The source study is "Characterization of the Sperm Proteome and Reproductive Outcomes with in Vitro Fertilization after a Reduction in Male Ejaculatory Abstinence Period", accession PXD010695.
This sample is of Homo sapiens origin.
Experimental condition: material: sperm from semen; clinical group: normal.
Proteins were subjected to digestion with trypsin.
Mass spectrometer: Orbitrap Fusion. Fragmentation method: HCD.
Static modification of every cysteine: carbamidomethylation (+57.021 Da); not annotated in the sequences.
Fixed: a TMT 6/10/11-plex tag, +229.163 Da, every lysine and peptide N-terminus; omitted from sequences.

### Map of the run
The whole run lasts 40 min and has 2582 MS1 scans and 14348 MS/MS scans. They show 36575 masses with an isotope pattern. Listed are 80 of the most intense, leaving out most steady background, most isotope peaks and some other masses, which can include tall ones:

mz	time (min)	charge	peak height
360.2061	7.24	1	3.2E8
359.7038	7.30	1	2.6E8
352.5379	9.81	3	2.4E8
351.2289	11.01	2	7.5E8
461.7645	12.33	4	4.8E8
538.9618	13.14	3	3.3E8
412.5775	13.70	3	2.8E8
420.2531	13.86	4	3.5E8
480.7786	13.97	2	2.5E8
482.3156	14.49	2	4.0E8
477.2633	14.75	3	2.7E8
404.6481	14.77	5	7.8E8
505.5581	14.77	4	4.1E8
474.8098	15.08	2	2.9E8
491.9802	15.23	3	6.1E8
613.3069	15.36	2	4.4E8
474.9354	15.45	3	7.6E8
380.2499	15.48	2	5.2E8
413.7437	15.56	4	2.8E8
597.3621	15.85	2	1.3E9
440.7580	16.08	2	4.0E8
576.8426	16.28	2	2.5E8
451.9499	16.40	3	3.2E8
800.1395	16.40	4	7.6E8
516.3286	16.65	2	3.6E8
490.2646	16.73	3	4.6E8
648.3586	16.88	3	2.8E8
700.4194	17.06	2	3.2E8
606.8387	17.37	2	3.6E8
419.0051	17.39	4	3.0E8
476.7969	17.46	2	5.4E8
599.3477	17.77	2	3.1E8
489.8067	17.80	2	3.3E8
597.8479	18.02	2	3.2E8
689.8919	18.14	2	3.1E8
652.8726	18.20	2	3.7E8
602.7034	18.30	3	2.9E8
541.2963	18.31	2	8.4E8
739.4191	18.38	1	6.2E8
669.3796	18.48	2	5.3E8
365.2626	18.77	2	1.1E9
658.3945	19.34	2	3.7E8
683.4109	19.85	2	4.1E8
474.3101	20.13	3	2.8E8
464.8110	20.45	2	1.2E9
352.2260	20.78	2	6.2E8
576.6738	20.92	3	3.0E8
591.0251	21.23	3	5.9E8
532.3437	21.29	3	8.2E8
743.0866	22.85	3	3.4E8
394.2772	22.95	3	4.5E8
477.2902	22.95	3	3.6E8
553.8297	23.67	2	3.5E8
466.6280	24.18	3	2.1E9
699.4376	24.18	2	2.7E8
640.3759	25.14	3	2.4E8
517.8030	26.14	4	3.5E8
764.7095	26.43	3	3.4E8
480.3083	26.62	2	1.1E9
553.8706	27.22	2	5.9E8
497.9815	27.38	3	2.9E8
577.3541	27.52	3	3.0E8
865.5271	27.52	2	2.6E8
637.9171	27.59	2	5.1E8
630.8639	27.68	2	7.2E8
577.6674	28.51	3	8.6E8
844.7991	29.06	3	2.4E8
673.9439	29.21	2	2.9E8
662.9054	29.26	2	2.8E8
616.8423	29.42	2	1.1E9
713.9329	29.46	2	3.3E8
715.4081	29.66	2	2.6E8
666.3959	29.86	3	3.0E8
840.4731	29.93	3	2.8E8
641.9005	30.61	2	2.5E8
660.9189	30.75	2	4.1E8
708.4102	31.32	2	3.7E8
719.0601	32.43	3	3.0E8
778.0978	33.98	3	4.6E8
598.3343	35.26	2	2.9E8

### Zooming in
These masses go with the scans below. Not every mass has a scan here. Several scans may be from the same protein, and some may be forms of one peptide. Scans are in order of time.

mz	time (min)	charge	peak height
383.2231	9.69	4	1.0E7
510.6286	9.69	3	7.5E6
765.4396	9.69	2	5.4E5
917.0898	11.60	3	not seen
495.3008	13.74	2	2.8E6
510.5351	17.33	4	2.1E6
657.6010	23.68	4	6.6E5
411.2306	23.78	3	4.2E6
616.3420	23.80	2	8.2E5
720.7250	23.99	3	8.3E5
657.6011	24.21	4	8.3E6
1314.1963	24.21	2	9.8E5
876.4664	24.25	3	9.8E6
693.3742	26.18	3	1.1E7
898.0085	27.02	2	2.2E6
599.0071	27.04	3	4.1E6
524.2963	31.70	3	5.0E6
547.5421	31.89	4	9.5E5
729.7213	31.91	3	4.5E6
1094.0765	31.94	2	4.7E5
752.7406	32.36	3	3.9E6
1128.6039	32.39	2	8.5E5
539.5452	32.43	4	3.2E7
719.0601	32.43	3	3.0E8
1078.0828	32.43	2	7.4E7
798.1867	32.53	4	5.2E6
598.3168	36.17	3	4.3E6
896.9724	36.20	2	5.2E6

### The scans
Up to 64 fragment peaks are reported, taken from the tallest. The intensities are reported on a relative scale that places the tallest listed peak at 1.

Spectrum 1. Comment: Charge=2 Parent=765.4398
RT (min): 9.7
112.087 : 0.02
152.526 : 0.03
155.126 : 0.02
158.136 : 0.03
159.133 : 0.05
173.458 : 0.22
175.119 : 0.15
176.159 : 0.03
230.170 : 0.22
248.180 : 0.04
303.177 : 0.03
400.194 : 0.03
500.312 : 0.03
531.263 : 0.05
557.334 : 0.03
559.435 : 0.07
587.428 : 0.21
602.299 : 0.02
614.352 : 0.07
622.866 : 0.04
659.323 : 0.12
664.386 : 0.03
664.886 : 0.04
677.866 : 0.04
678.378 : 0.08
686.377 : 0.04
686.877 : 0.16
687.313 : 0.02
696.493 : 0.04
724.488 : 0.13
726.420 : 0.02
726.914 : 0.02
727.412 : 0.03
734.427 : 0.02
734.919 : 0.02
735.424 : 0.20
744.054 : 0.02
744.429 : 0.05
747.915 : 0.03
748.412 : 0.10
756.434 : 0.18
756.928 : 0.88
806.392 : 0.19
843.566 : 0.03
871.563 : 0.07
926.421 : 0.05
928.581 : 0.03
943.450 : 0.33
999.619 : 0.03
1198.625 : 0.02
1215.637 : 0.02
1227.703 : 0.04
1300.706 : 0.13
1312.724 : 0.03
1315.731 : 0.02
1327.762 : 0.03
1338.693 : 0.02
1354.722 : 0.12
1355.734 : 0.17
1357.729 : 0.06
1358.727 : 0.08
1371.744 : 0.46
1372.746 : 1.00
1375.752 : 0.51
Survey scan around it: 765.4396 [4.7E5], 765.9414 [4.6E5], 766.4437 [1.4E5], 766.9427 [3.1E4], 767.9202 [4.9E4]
Suggested sequence: KHFGAGGNQR
Est. probability: 99%
Not ruled out: none
Identified fragments: 112.09: R-NH3 immonium | 175.12: y1 | 230.17: whole tag | 303.18: y2 | 400.19: y3-NH3 | 500.31: b5++ | 531.26: y5 | 557.33: b7++ | 559.44: a1 | 587.43: b1 | 602.30: y6 | 614.35: b8++ | 659.32: y7 | 678.38: b9++ | 696.49: a2 | 724.49: b2 | 756.43: parent-H2O++ | 756.93: parent-NH3++ | 806.39: y8 | 843.57: a3 | 871.56: b3 | 926.42: y9-NH3 | 928.58: b4 | 943.45: y9 | 999.62: b5 | 1227.70: b8

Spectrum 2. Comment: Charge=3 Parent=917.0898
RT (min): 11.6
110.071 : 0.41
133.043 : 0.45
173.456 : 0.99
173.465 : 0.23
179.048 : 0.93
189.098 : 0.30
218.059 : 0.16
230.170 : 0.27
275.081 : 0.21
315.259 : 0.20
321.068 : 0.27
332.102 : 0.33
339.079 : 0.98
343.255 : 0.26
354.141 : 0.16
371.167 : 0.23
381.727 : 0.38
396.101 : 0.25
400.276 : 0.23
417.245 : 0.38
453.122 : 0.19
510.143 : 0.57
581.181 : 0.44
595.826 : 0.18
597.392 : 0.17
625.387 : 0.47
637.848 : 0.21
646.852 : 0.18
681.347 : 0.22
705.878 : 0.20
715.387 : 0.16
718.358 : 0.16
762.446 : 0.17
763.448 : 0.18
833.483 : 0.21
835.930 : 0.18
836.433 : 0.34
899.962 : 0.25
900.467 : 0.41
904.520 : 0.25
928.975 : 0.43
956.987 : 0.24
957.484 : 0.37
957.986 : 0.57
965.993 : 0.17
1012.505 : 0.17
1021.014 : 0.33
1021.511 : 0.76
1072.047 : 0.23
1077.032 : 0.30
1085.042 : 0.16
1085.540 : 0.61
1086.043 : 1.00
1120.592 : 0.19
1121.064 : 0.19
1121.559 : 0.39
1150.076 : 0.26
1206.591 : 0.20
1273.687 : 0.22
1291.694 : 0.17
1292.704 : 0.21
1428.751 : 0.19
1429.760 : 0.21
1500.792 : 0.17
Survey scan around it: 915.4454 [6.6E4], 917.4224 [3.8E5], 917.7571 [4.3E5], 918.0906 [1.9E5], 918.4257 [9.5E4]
Suggested sequence: IGPQHAATNATHAGNQGGQQAGGGCC
Est. probability: 99%
Not ruled out: none
Identified fragments: 110.07: H immonium | 133.04: C(cam) immonium | 179.05: y1 | 218.06: GC internal | 230.17: whole tag | 275.08: GGC internal | 315.26: a1 | 321.07: y2-H2O | 332.10: GGGC internal | 339.08: y2 | 343.26: b1 | 371.17: AGNQ internal | 381.73: b5++ | 396.10: y3 | 400.28: b2 | 417.25: b6++ | 453.12: y4 | 510.14: y5 | 581.18: y6 | 595.83: b10++ | 597.39: a4 | 625.39: b4 | 705.88: b12-H2O++ | 762.45: b5 | 833.48: b6 | 835.93: b15++ | 836.43: b15++ isotope | 899.96: b16++ | 900.47: b16++ isotope | 904.52: b7 | 956.99: b18++ | 957.48: b18++ isotope | 957.99: b18++ 2nd isotope | 1012.51: b19-NH3++ | 1021.01: b19++ | 1021.51: b19++ isotope | 1085.04: b20++ | 1273.69: b11-H2O | 1291.69: b11 | 1292.70: b11 isotope | 1428.75: b12 | 1429.76: b12 isotope

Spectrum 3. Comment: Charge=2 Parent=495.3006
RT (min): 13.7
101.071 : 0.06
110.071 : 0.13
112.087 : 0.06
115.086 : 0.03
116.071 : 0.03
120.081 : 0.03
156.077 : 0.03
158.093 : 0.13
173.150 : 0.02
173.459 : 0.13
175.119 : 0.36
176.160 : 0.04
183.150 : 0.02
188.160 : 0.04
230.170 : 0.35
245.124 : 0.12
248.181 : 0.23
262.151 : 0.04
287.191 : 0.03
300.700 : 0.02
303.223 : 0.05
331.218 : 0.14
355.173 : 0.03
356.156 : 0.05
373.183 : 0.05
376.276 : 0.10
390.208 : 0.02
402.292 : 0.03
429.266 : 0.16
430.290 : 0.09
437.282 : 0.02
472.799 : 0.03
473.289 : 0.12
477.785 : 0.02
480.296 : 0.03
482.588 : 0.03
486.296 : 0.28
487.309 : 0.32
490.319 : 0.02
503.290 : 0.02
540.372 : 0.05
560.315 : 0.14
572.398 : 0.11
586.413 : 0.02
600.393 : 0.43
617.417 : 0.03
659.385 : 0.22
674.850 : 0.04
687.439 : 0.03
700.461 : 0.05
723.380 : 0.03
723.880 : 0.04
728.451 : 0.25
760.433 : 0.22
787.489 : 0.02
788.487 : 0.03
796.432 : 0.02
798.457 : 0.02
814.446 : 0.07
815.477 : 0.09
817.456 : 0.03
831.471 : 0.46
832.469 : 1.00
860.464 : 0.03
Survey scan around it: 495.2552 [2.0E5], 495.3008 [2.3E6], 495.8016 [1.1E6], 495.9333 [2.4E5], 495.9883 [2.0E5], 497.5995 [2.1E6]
Suggested sequence: TVGLQSR
Est. probability: 99%
Not ruled out: none
Identified fragments: 101.07: Q immonium | 112.09: R-NH3 immonium | 158.09: y1-NH3 | 175.12: y1 | 230.17: whole tag | 245.12: y2-NH3 | 262.15: y2 | 303.22: a1 | 331.22: b1 | 373.18: y3-NH3 | 390.21: y3 | 402.29: a2 | 430.29: b2 | 486.30: parent-H2O++ | 487.31: b3 | 503.29: y4 | 560.32: y5 | 572.40: a4 | 600.39: b4 | 659.39: y6 | 700.46: a5 | 728.45: b5 | 787.49: a6 | 798.46: b6-NH3 | 815.48: b6

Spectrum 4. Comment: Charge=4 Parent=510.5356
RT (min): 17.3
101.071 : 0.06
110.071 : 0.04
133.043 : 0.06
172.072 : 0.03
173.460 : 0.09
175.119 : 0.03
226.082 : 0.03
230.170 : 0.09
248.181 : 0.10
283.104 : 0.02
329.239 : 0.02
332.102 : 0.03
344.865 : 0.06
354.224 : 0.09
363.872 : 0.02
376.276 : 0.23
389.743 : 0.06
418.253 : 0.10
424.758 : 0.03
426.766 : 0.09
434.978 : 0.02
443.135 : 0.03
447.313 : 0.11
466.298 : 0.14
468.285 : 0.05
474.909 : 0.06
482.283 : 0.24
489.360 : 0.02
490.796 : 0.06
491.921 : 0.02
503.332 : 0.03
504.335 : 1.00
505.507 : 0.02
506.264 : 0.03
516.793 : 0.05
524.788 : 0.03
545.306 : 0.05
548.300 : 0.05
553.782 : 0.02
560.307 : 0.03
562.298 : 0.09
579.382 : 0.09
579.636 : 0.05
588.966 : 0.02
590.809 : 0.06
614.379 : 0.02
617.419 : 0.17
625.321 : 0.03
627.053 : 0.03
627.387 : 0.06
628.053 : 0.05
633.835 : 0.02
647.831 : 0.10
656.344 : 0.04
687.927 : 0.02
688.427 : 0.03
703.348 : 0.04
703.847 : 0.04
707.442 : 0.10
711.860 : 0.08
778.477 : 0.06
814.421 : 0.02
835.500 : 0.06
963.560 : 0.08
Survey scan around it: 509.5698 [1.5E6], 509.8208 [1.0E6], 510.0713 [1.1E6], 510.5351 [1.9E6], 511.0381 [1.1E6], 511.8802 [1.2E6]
Suggested sequence: VHIQAGQCGNQIGAK
Est. probability: 50%
Not ruled out: VHLQAGQCGNQIGAK (prob. 50%)
Identified fragments for the first candidate: 101.07: Q immonium | 110.07: H immonium | 133.04: C(cam) immonium | 172.07: GN internal | 230.17: whole tag | 329.24: b1 | 332.10: CGN internal | 354.22: b4++ | 376.28: y1 | 389.74: b5++ | 418.25: b6++ | 447.31: y2 | 466.30: b2 | 482.28: b7++ | 504.34: y3 | 553.78: b8-NH3++ | 562.30: b8++ | 579.38: b3 | 590.81: b9++ | 617.42: y4 | 647.83: b10++ | 703.35: b11-NH3++ | 703.85: b11-NH3++ isotope | 707.44: b4 | 711.86: b11++ | 778.48: b5 | 835.50: b6 | 963.56: b7

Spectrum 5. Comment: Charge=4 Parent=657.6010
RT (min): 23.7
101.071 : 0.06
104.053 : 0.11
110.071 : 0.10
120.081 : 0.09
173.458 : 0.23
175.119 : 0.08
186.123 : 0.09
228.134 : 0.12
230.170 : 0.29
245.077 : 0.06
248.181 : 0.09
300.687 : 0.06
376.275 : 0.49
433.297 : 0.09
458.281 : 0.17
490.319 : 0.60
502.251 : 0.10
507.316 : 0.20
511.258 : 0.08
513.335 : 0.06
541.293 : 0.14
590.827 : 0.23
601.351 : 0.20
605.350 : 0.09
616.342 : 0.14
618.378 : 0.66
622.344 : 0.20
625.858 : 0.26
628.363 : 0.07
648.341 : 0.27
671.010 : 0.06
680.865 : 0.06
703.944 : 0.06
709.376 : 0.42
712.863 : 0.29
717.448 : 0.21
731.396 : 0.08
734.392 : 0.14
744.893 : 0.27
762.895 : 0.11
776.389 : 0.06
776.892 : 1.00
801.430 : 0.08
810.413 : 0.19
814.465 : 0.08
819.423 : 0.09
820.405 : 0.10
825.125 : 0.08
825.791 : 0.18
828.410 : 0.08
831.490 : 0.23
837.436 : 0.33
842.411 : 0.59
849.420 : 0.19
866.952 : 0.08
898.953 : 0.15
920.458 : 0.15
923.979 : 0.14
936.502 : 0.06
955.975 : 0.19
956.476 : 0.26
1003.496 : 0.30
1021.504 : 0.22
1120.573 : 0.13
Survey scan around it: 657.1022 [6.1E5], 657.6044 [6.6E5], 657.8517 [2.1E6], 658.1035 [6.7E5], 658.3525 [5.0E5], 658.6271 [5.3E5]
Suggested sequence: M[Oxidation]SMKEVDEQMLNVQNK
Est. probability: 75%
Not ruled out: MSM[Oxidation]KEVDEQMLNVQNK (prob. 25%)
Identified fragments for the first candidate: 101.07: Q immonium | 104.05: M immonium | 228.13: LN internal | 230.17: whole tag | 245.08: DE internal | 376.28: y1 | 490.32: y2 | 541.29: b5++ | 590.83: b6++ | 601.35: y3-NH3 | 618.38: y3 | 648.34: b7++ | 712.86: b8++ | 717.45: y4 | 776.89: b9++ | 814.47: y5-NH3 | 831.49: y5 | 842.41: b10++ | 898.95: b11++ | 955.98: b12++ | 956.48: b12++ isotope

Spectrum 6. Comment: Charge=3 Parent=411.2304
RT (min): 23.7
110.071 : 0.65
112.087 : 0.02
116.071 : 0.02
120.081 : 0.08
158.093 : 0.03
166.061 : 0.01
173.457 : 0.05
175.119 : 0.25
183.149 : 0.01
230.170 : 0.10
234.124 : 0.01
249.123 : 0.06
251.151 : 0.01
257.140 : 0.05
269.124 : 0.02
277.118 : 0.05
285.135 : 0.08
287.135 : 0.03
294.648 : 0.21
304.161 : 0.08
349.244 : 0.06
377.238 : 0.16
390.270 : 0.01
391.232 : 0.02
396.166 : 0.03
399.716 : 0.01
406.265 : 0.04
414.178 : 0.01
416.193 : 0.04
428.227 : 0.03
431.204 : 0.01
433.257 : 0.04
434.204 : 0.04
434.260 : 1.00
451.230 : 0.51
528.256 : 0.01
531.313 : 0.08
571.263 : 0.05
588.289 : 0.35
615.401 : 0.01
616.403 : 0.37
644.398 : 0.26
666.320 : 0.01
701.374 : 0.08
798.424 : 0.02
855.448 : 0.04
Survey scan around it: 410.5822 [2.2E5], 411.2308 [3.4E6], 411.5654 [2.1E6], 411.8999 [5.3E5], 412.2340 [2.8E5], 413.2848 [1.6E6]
Suggested sequence: FGPLHFER
Est. probability: 99%
Not ruled out: none
Identified fragments: 110.07: H immonium | 112.09: R-NH3 immonium | 120.08: F immonium | 158.09: y1-NH3 | 175.12: y1 | 230.17: whole tag | 249.12: FE-CO internal | 251.15: LH internal | 257.14: HF-CO internal | 277.12: FE internal | 285.14: HF internal | 287.14: y2-NH3 | 294.65: y4++ | 304.16: y2 | 349.24: a1 | 377.24: b1 | 391.23: b5++ | 396.17: HFE-H2O internal | 399.72: y6++ | 406.27: a2 | 414.18: HFE internal | 428.23: y7++ | 434.20: y3-NH3 | 434.26: b2 | 451.23: y3 | 531.31: b3 | 571.26: y4-NH3 | 588.29: y4 | 616.40: a4 | 644.40: b4 | 701.37: y5 | 798.42: y6 | 855.45: y7

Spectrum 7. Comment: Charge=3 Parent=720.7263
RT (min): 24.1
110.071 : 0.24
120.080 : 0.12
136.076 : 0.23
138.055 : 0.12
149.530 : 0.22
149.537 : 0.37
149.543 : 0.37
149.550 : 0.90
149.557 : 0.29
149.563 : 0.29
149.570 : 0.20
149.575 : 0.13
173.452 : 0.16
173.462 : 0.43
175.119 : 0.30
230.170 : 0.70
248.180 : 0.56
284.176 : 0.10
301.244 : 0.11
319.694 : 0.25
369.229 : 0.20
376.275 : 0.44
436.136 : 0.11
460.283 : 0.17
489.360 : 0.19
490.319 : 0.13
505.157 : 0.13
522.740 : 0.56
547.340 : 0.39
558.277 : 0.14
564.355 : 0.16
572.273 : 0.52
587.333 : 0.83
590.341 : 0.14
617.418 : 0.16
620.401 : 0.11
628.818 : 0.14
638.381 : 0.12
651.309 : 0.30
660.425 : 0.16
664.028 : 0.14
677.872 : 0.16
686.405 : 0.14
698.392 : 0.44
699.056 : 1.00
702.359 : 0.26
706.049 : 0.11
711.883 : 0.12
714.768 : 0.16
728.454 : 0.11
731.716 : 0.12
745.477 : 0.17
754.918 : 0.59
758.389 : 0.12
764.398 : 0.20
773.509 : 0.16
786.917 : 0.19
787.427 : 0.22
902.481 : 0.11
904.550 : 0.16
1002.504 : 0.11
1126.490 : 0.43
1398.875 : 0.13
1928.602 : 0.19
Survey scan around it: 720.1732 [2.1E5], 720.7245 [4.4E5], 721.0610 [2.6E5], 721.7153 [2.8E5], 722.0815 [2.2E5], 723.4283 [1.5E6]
Suggested sequence: QHSNSNM[Oxidation]VIMLIGNK
Est. probability: 99%
Not ruled out: none
Identified fragments: 110.07: H immonium | 230.17: whole tag | 376.28: y1 | 490.32: y2 | 522.74: b7++ | 547.34: y3 | 572.27: b8++ | 628.82: b9++ | 660.43: y4 | 773.51: y5 | 904.55: y6

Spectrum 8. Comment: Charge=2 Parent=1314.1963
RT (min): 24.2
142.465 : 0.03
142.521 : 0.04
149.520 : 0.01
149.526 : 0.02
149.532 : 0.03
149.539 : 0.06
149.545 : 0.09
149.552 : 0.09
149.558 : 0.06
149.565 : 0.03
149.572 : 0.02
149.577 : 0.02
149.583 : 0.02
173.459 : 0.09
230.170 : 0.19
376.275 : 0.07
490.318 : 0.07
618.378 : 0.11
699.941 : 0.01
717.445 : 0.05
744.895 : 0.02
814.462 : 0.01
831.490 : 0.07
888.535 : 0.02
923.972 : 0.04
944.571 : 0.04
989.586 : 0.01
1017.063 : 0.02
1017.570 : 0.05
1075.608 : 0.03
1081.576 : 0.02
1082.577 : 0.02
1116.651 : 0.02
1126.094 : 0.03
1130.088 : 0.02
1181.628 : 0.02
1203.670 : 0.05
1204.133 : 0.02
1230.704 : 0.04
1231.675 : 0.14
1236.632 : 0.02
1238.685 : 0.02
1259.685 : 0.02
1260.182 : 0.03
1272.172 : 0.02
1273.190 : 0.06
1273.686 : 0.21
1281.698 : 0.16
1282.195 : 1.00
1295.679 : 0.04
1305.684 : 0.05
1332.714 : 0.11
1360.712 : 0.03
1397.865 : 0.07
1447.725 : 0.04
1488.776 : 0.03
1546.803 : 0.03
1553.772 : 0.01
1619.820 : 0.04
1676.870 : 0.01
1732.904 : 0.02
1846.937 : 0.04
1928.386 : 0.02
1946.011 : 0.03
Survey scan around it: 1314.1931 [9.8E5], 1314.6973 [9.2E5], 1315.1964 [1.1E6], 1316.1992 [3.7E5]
Suggested sequence: M[Oxidation]SMKEVDEQMLNVQNK
Est. probability: 98%
Not ruled out: none
Identified fragments: 230.17: whole tag | 376.28: y1 | 490.32: y2 | 618.38: y3 | 717.45: y4 | 814.46: y5-NH3 | 831.49: y5 | 888.54: b4-CH4SO | 944.57: y6 | 1017.06: y13++ | 1075.61: y7 | 1081.58: b5 | 1082.58: y14++ | 1116.65: b6-CH4SO | 1126.09: y15++ | 1203.67: y8 | 1231.68: b7-CH4SO | 1282.20: parent-CH4SO++ | 1295.68: b7 | 1305.68: parent-NH3++ | 1332.71: y9 | 1360.71: b8-CH4SO | 1488.78: b9-CH4SO | 1546.80: y11 | 1619.82: b10-CH4SO | 1732.90: b11-CH4SO | 1846.94: b12-CH4SO | 1946.01: b13-CH4SO

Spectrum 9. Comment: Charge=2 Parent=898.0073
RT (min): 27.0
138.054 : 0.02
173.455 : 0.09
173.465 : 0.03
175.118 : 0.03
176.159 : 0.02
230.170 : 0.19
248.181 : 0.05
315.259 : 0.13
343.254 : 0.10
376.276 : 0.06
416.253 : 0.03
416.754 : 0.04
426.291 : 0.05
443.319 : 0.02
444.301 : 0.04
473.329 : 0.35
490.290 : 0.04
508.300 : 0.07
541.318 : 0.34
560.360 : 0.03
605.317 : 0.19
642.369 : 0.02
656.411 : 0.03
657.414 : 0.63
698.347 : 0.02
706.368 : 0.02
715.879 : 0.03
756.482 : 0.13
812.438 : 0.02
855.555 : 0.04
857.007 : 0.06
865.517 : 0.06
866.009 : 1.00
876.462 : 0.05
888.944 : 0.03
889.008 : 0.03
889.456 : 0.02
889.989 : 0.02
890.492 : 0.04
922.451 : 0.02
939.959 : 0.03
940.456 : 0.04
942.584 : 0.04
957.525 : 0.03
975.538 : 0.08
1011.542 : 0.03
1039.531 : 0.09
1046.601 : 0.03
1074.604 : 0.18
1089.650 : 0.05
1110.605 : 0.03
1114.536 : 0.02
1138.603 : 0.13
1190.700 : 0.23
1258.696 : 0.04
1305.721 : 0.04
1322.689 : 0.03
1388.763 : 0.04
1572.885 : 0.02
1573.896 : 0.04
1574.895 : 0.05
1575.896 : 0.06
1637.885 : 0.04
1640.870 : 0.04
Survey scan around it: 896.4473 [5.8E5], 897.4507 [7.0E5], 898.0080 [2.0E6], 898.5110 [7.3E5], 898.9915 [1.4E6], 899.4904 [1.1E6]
Suggested sequence: IM[Oxidation]N[Deamidated]TFSVVPSPK
Est. probability: 99%
Not ruled out: none
Identified fragments: 230.17: whole tag | 315.26: a1 | 343.25: b1 | 376.28: y1 | 426.29: b2-CH4SO | 473.33: y2 | 490.29: b2 | 541.32: b3-CH4SO | 560.36: y3 | 605.32: b3 | 642.37: b4-CH4SO | 657.41: y4 | 706.37: b4 | 756.48: y5 | 855.56: y6 | 866.01: parent-CH4SO++ | 876.46: b6-CH4SO | 889.01: parent-H2O++ | 922.45: b6-H2O | 940.46: b6 | 942.58: y7 | 975.54: b7-CH4SO | 1011.54: a7 | 1039.53: b7 | 1074.60: b8-CH4SO | 1089.65: y8 | 1110.61: a8 | 1138.60: b8 | 1190.70: y9 | 1258.70: b10-CH4SO | 1305.72: y10 | 1322.69: b10 | 1388.76: y11-CH4SO

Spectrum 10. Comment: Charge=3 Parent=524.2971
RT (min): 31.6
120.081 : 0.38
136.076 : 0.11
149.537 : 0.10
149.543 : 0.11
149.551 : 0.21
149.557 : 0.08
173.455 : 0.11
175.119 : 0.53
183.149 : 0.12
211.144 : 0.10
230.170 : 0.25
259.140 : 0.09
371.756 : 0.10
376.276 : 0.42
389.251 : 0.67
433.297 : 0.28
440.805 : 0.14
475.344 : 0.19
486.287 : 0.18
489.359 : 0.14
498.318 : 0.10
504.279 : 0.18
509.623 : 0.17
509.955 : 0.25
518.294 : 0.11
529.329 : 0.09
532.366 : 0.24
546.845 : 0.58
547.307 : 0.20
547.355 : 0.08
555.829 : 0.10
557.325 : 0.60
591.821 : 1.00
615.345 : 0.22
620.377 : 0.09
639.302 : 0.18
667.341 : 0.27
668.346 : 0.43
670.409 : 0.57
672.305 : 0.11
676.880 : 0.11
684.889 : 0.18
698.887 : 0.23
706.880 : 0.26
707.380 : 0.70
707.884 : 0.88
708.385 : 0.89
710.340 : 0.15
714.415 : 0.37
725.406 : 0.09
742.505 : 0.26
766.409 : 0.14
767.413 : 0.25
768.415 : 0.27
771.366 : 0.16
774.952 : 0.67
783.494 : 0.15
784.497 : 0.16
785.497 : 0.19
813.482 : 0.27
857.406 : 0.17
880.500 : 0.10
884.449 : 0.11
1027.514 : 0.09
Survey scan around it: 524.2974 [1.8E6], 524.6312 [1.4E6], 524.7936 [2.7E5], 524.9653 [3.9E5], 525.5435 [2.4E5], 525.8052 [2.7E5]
Suggested sequence: no reliable match

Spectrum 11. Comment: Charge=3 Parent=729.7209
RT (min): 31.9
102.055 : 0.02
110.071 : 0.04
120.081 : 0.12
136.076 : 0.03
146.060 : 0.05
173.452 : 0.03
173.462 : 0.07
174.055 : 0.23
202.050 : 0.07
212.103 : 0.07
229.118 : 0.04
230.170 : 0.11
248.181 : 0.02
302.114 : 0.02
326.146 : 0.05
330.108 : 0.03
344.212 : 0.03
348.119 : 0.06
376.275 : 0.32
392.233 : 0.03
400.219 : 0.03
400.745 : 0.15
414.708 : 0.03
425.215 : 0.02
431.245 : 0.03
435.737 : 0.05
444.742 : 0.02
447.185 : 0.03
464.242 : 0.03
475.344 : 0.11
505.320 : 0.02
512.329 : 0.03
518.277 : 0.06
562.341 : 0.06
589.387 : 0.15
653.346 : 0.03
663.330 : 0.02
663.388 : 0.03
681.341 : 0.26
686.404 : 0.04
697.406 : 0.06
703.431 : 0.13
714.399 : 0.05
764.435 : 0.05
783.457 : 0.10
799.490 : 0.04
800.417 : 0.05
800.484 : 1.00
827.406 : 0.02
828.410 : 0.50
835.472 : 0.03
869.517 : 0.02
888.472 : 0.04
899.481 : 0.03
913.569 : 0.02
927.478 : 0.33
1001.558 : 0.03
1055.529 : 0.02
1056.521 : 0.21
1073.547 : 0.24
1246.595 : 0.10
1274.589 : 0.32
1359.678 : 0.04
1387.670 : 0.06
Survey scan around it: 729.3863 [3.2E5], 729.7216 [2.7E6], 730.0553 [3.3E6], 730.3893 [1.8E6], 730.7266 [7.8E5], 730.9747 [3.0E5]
Suggested sequence: NSSYFVEW[Dioxidation]IPNNVK
Est. probability: 90%
Not ruled out: none
Identified fragments: 102.06: E immonium | 120.08: F immonium | 136.08: Y immonium | 212.10: PN internal | 229.12: VE internal | 230.17: whole tag | 326.15: PNN internal | 330.11: EW[Dioxidation]-H2O internal | 344.21: b1 | 348.12: EW[Dioxidation] internal | 376.28: y1 | 392.23: y5-NH3++ | 400.75: y5++ | 425.22: PNNV internal | 431.25: b2 | 447.19: VEW[Dioxidation] internal | 475.34: y2 | 518.28: b3 | 589.39: y3 | 653.35: a4 | 663.33: b4-H2O | 681.34: b4 | 686.40: y4-NH3 | 703.43: y4 | 783.46: y5-NH3 | 800.42: a5 | 800.48: y5 | 828.41: b5 | 899.48: a6 | 913.57: y6 | 927.48: b6 | 1056.52: b7 | 1246.60: a8 | 1274.59: b8 | 1359.68: a9 | 1387.67: b9

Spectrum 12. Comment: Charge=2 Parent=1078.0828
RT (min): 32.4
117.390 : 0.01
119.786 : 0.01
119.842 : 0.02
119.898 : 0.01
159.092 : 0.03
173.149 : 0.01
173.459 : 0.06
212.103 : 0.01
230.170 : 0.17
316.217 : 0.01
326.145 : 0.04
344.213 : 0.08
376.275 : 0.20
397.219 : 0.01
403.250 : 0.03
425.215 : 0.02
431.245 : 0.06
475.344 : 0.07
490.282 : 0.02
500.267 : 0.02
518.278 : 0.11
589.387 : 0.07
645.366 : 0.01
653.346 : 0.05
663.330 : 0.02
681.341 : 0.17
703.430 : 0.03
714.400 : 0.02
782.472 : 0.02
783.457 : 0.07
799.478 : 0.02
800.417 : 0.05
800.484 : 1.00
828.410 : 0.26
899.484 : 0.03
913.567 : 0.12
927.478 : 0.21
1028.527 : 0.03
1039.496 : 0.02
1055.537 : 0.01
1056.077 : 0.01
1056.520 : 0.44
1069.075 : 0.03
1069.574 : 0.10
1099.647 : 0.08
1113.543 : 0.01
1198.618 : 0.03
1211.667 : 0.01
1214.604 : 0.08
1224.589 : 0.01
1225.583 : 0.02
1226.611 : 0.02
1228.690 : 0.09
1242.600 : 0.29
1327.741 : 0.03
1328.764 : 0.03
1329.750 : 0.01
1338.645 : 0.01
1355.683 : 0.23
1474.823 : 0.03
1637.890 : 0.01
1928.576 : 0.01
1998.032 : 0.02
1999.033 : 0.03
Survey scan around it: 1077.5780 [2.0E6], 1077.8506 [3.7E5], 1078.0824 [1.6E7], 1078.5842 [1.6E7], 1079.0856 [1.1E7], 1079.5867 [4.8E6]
Against scan 11, this peptide measures about 31.99 Da lighter. Shared peaks include that scan's b6, b7, y1, y2, y3, y4, y5 and y6. Shifted by that mass: scan 11's b8 to 1242.60, b9 to 1355.68.
Suggested sequence: NSSYFVEWIPNNVK
Est. probability: 99%
Not ruled out: none
Identified fragments: 159.09: W immonium | 212.10: PN internal | 230.17: whole tag | 316.22: a1 | 326.15: PNN internal | 344.21: b1 | 376.28: y1 | 403.25: a2 | 425.22: PNNV internal | 431.25: b2 | 475.34: y2 | 490.28: a3 | 500.27: b3-H2O | 518.28: b3 | 589.39: y3 | 653.35: a4 | 663.33: b4-H2O | 681.34: b4 | 703.43: y4 | 783.46: y5-NH3 | 800.42: a5 | 800.48: y5 | 828.41: b5 | 899.48: a6 | 913.57: y6 | 927.48: b6 | 1028.53: a7 | 1039.50: b7-NH3 | 1056.52: b7 | 1069.08: parent-H2O++ | 1069.57: parent-NH3++ | 1099.65: y7 | 1211.67: y8-NH3 | 1214.60: a8 | 1224.59: b8-H2O | 1225.58: b8-NH3 | 1228.69: y8 | 1242.60: b8 | 1355.68: b9 | 1474.82: y10 | 1637.89: y11

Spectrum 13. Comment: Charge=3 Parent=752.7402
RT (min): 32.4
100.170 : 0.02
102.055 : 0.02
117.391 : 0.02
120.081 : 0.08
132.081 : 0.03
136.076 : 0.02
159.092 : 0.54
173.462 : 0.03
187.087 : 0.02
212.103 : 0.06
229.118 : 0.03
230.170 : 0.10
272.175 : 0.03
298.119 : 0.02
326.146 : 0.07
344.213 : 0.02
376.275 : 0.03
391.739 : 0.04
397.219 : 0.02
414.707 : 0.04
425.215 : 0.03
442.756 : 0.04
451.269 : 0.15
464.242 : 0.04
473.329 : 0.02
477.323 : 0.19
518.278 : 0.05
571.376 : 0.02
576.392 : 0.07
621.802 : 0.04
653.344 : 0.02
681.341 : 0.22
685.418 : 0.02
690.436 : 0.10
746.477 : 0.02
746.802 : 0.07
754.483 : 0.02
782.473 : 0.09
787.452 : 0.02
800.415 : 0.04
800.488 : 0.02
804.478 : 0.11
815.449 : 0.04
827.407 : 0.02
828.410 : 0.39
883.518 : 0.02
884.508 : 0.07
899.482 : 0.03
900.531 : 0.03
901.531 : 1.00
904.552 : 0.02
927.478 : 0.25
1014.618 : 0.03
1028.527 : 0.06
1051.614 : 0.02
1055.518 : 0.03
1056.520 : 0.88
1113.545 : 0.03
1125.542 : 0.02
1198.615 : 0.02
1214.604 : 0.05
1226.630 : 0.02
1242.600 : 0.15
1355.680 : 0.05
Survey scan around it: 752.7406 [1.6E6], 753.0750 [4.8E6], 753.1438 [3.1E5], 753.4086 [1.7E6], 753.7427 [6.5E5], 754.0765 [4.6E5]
Relative to scan 12, the neutral mass is about 101.05 Da heavier. The peaks in common include scan 12's b1, b3, b4, b5, b6, b7, b8 and b9. Moved by the same mass: that scan's y1 to 477.32 (y2 here), y2 to 576.39 (y3 here), y3 to 690.44 (y4 here), y4 to 804.48 (y5 here), y5 to 901.53 (y6 here).
Suggested sequence: NSSYFVEWIPNNVKT
Est. probability: 99%
Not ruled out: none
Identified fragments: 102.06: y1-H2O | 120.08: F immonium | 136.08: Y immonium | 159.09: W immonium | 212.10: PN internal | 229.12: VE internal | 230.17: whole tag | 326.15: PNN internal | 344.21: b1 | 425.22: PNNV internal | 442.76: y6-NH3++ | 451.27: y6++ | 477.32: y2 | 518.28: b3 | 571.38: NVK internal | 576.39: y3 | 653.34: a4 | 681.34: b4 | 685.42: NNVK internal | 690.44: y4 | 782.47: PNNVK internal | 787.45: y5-NH3 | 800.42: a5 | 804.48: y5 | 828.41: b5 | 883.52: y6-H2O | 884.51: y6-NH3 | 899.48: a6 | 901.53: y6 | 927.48: b6 | 1014.62: y7 | 1028.53: a7 | 1056.52: b7 | 1214.60: a8 | 1242.60: b8 | 1355.68: b9

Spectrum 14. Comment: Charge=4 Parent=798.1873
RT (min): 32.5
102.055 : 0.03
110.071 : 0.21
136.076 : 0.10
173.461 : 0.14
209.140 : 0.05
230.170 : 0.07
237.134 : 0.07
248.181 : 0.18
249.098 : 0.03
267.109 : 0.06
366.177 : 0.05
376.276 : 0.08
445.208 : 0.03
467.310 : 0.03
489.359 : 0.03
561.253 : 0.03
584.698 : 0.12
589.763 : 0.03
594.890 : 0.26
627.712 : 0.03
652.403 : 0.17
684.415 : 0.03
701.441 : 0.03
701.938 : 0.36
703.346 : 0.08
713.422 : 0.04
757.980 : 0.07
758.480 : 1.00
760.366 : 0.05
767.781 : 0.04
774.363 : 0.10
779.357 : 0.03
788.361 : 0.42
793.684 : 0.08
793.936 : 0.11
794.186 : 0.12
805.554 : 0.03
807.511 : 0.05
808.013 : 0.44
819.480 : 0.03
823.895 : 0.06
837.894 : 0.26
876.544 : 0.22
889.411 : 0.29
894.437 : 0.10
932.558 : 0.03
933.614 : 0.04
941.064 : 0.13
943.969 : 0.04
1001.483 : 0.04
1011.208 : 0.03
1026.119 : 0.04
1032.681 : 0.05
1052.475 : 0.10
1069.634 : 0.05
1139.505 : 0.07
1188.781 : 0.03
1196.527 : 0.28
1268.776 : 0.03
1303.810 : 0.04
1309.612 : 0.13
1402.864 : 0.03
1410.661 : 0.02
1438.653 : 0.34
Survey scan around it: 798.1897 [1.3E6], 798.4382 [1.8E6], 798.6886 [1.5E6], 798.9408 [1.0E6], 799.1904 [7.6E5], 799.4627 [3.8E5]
Suggested sequence: not identified

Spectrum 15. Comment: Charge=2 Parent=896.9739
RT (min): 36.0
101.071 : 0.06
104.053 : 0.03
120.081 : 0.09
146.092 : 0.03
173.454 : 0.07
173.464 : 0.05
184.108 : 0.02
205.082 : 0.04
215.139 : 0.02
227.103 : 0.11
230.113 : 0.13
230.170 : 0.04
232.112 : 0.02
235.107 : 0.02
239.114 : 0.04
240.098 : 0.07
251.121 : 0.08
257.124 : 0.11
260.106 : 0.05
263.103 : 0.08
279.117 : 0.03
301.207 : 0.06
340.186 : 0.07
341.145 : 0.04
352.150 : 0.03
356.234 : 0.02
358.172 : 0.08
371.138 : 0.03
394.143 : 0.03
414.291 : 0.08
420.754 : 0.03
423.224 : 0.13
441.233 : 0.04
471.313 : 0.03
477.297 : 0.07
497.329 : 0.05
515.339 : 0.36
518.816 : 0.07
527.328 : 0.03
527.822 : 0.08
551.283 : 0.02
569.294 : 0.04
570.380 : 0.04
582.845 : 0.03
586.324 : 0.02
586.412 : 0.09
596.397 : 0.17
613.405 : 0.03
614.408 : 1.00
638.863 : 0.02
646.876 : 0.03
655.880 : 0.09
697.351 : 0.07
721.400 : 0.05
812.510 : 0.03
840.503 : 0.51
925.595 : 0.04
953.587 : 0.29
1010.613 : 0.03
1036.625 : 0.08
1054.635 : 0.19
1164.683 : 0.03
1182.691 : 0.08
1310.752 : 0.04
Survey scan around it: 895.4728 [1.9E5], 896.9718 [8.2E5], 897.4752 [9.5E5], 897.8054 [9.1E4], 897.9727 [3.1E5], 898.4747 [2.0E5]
Suggested sequence: ALTVPELTQQMFDA
Est. probability: 99%
Not ruled out: none
Identified fragments: 101.07: Q immonium | 104.05: M immonium | 120.08: F immonium | 205.08: y2 | 215.14: LT internal | 227.10: PE internal | 230.11: TQ internal | 230.17: whole tag | 232.11: QM-CO internal | 235.11: FD-CO internal | 251.12: MF-CO internal | 257.12: QQ internal | 260.11: QM internal | 263.10: FD internal | 279.12: MF internal | 301.21: b1 | 340.19: PEL internal | 352.15: y3 | 358.17: TQQ internal | 394.14: MFD internal | 414.29: b2 | 441.23: PELT internal | 497.33: b3-H2O | 515.34: b3 | 569.29: PELTQ internal | 586.41: a4 | 596.40: b4-H2O | 614.41: b4 | 697.35: PELTQQ internal | 812.51: a6 | 840.50: b6 | 925.60: a7 | 953.59: b7 | 1036.63: b8-H2O | 1054.64: b8 | 1164.68: b9-H2O | 1182.69: b9 | 1310.75: b10

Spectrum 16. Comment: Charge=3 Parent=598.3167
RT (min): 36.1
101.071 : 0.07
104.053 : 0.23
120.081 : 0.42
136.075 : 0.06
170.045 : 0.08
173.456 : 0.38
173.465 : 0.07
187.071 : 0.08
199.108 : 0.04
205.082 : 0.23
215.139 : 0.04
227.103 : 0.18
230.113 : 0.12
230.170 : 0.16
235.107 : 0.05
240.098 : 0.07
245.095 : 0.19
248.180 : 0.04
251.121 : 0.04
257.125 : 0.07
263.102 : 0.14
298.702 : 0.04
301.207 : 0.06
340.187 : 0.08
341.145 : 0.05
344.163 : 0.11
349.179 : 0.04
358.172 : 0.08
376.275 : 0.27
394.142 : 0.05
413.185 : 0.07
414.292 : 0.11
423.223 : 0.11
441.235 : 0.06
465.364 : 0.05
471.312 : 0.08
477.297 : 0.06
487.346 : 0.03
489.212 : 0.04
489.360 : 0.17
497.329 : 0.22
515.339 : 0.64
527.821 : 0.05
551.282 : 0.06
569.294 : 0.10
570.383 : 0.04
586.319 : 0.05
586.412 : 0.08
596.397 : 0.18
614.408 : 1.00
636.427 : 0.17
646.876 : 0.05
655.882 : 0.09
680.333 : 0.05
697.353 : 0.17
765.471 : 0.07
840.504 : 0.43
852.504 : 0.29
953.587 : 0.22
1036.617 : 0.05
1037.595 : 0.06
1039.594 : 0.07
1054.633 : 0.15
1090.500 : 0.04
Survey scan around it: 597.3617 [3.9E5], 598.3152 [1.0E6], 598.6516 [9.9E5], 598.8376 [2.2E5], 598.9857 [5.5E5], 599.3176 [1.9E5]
The same neutral mass as scan 15, at another charge and at about the same time. The peaks in common include that scan's b1, b2, b3, b4, b6, b7, b8 and y2.
Suggested sequence: ALTVPELTQQMFDA
Est. probability: 99%
Not ruled out: none
Identified fragments: 101.07: Q immonium | 104.05: M immonium | 120.08: F immonium | 187.07: y2-H2O | 199.11: PE-CO internal | 205.08: y2 | 215.14: LT internal | 227.10: PE internal | 230.11: TQ internal | 230.17: whole tag | 235.11: FD-CO internal | 257.13: QQ internal | 263.10: FD internal | 301.21: b1 | 340.19: PEL internal | 358.17: TQQ internal | 394.14: MFD internal | 414.29: b2 | 441.24: PELT internal | 487.35: a3 | 489.21: TQQM internal | 497.33: b3-H2O | 515.34: b3 | 569.29: PELTQ internal | 586.41: a4 | 596.40: b4-H2O | 614.41: b4 | 697.35: PELTQQ internal | 840.50: b6 | 953.59: b7 | 1036.62: b8-H2O | 1054.63: b8

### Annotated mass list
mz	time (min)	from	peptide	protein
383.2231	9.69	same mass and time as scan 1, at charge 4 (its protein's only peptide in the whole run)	KHFGAGGNQR	VPS35 (rests on one peptide)
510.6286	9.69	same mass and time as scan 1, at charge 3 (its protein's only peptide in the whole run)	KHFGAGGNQR	VPS35 (rests on one peptide)
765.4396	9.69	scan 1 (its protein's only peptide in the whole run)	KHFGAGGNQR	VPS35 (rests on one peptide)
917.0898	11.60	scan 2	IGPQHAATNATHAGNQGGQQAGGGCC	RAB2A
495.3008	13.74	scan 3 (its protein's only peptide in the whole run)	TVGLQSR	HSD17B12 (rests on one peptide)
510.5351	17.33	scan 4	VHIQAGQCGNQIGAK (I or L uncertain)	TUBB4B (or a close relative)
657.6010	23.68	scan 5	M[Oxidation]SMKEVDEQMLNVQNK (site uncertain)	TUBB4B (or a close relative)
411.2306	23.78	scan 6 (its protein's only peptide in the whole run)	FGPLHFER	TMEM134 (rests on one peptide)
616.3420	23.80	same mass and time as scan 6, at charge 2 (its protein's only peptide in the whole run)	FGPLHFER	TMEM134 (rests on one peptide)
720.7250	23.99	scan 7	QHSNSNM[Oxidation]VIMLIGNK	RAB2A
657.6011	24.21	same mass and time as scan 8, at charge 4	M[Oxidation]SMKEVDEQMLNVQNK	TUBB4B (or a close relative)
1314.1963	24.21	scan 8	M[Oxidation]SMKEVDEQMLNVQNK	TUBB4B (or a close relative)
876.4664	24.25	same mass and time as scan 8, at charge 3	M[Oxidation]SMKEVDEQMLNVQNK	TUBB4B (or a close relative)
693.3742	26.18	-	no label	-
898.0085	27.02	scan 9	IM[Oxidation]N[Deamidated]TFSVVPSPK	TUBB4B (or a close relative)
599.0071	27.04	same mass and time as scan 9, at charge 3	IM[Oxidation]N[Deamidated]TFSVVPSPK	TUBB4B (or a close relative)
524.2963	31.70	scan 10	no label	-
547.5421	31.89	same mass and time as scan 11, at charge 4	NSSYFVEW[Dioxidation]IPNNVK	TUBB4B (or a close relative)
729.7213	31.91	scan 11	NSSYFVEW[Dioxidation]IPNNVK	TUBB4B (or a close relative)
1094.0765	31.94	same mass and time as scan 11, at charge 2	NSSYFVEW[Dioxidation]IPNNVK	TUBB4B (or a close relative)
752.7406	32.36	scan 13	NSSYFVEWIPNNVKT	TUBB4B (or a close relative)
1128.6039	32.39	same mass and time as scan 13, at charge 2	NSSYFVEWIPNNVKT	TUBB4B (or a close relative)
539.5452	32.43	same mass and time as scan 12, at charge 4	NSSYFVEWIPNNVK	TUBB4B (or a close relative)
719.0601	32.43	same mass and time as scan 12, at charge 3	NSSYFVEWIPNNVK	TUBB4B (or a close relative)
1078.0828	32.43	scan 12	NSSYFVEWIPNNVK	TUBB4B (or a close relative)
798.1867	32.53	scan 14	no label	-
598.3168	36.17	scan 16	ALTVPELTQQMFDA	TUBB4B (or a close relative)
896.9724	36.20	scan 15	ALTVPELTQQMFDA	TUBB4B (or a close relative)

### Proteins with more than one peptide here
- Scans 2 and 7: 2 peptides of Ras-related protein Rab-2A (RAB2A, P61019). These scans cover residues 106-120 and 187-212 of its 212 residues.
- Scans 4, 5, 8, 9, 11, 12, 13, 15 and 16: 6 peptides of Tubulin beta-4B chain (TUBB4B, P68371). These scans cover residues 5-19, 163-174, 283-296 and 321-351 of its 445 residues. Each could also come from a close relative.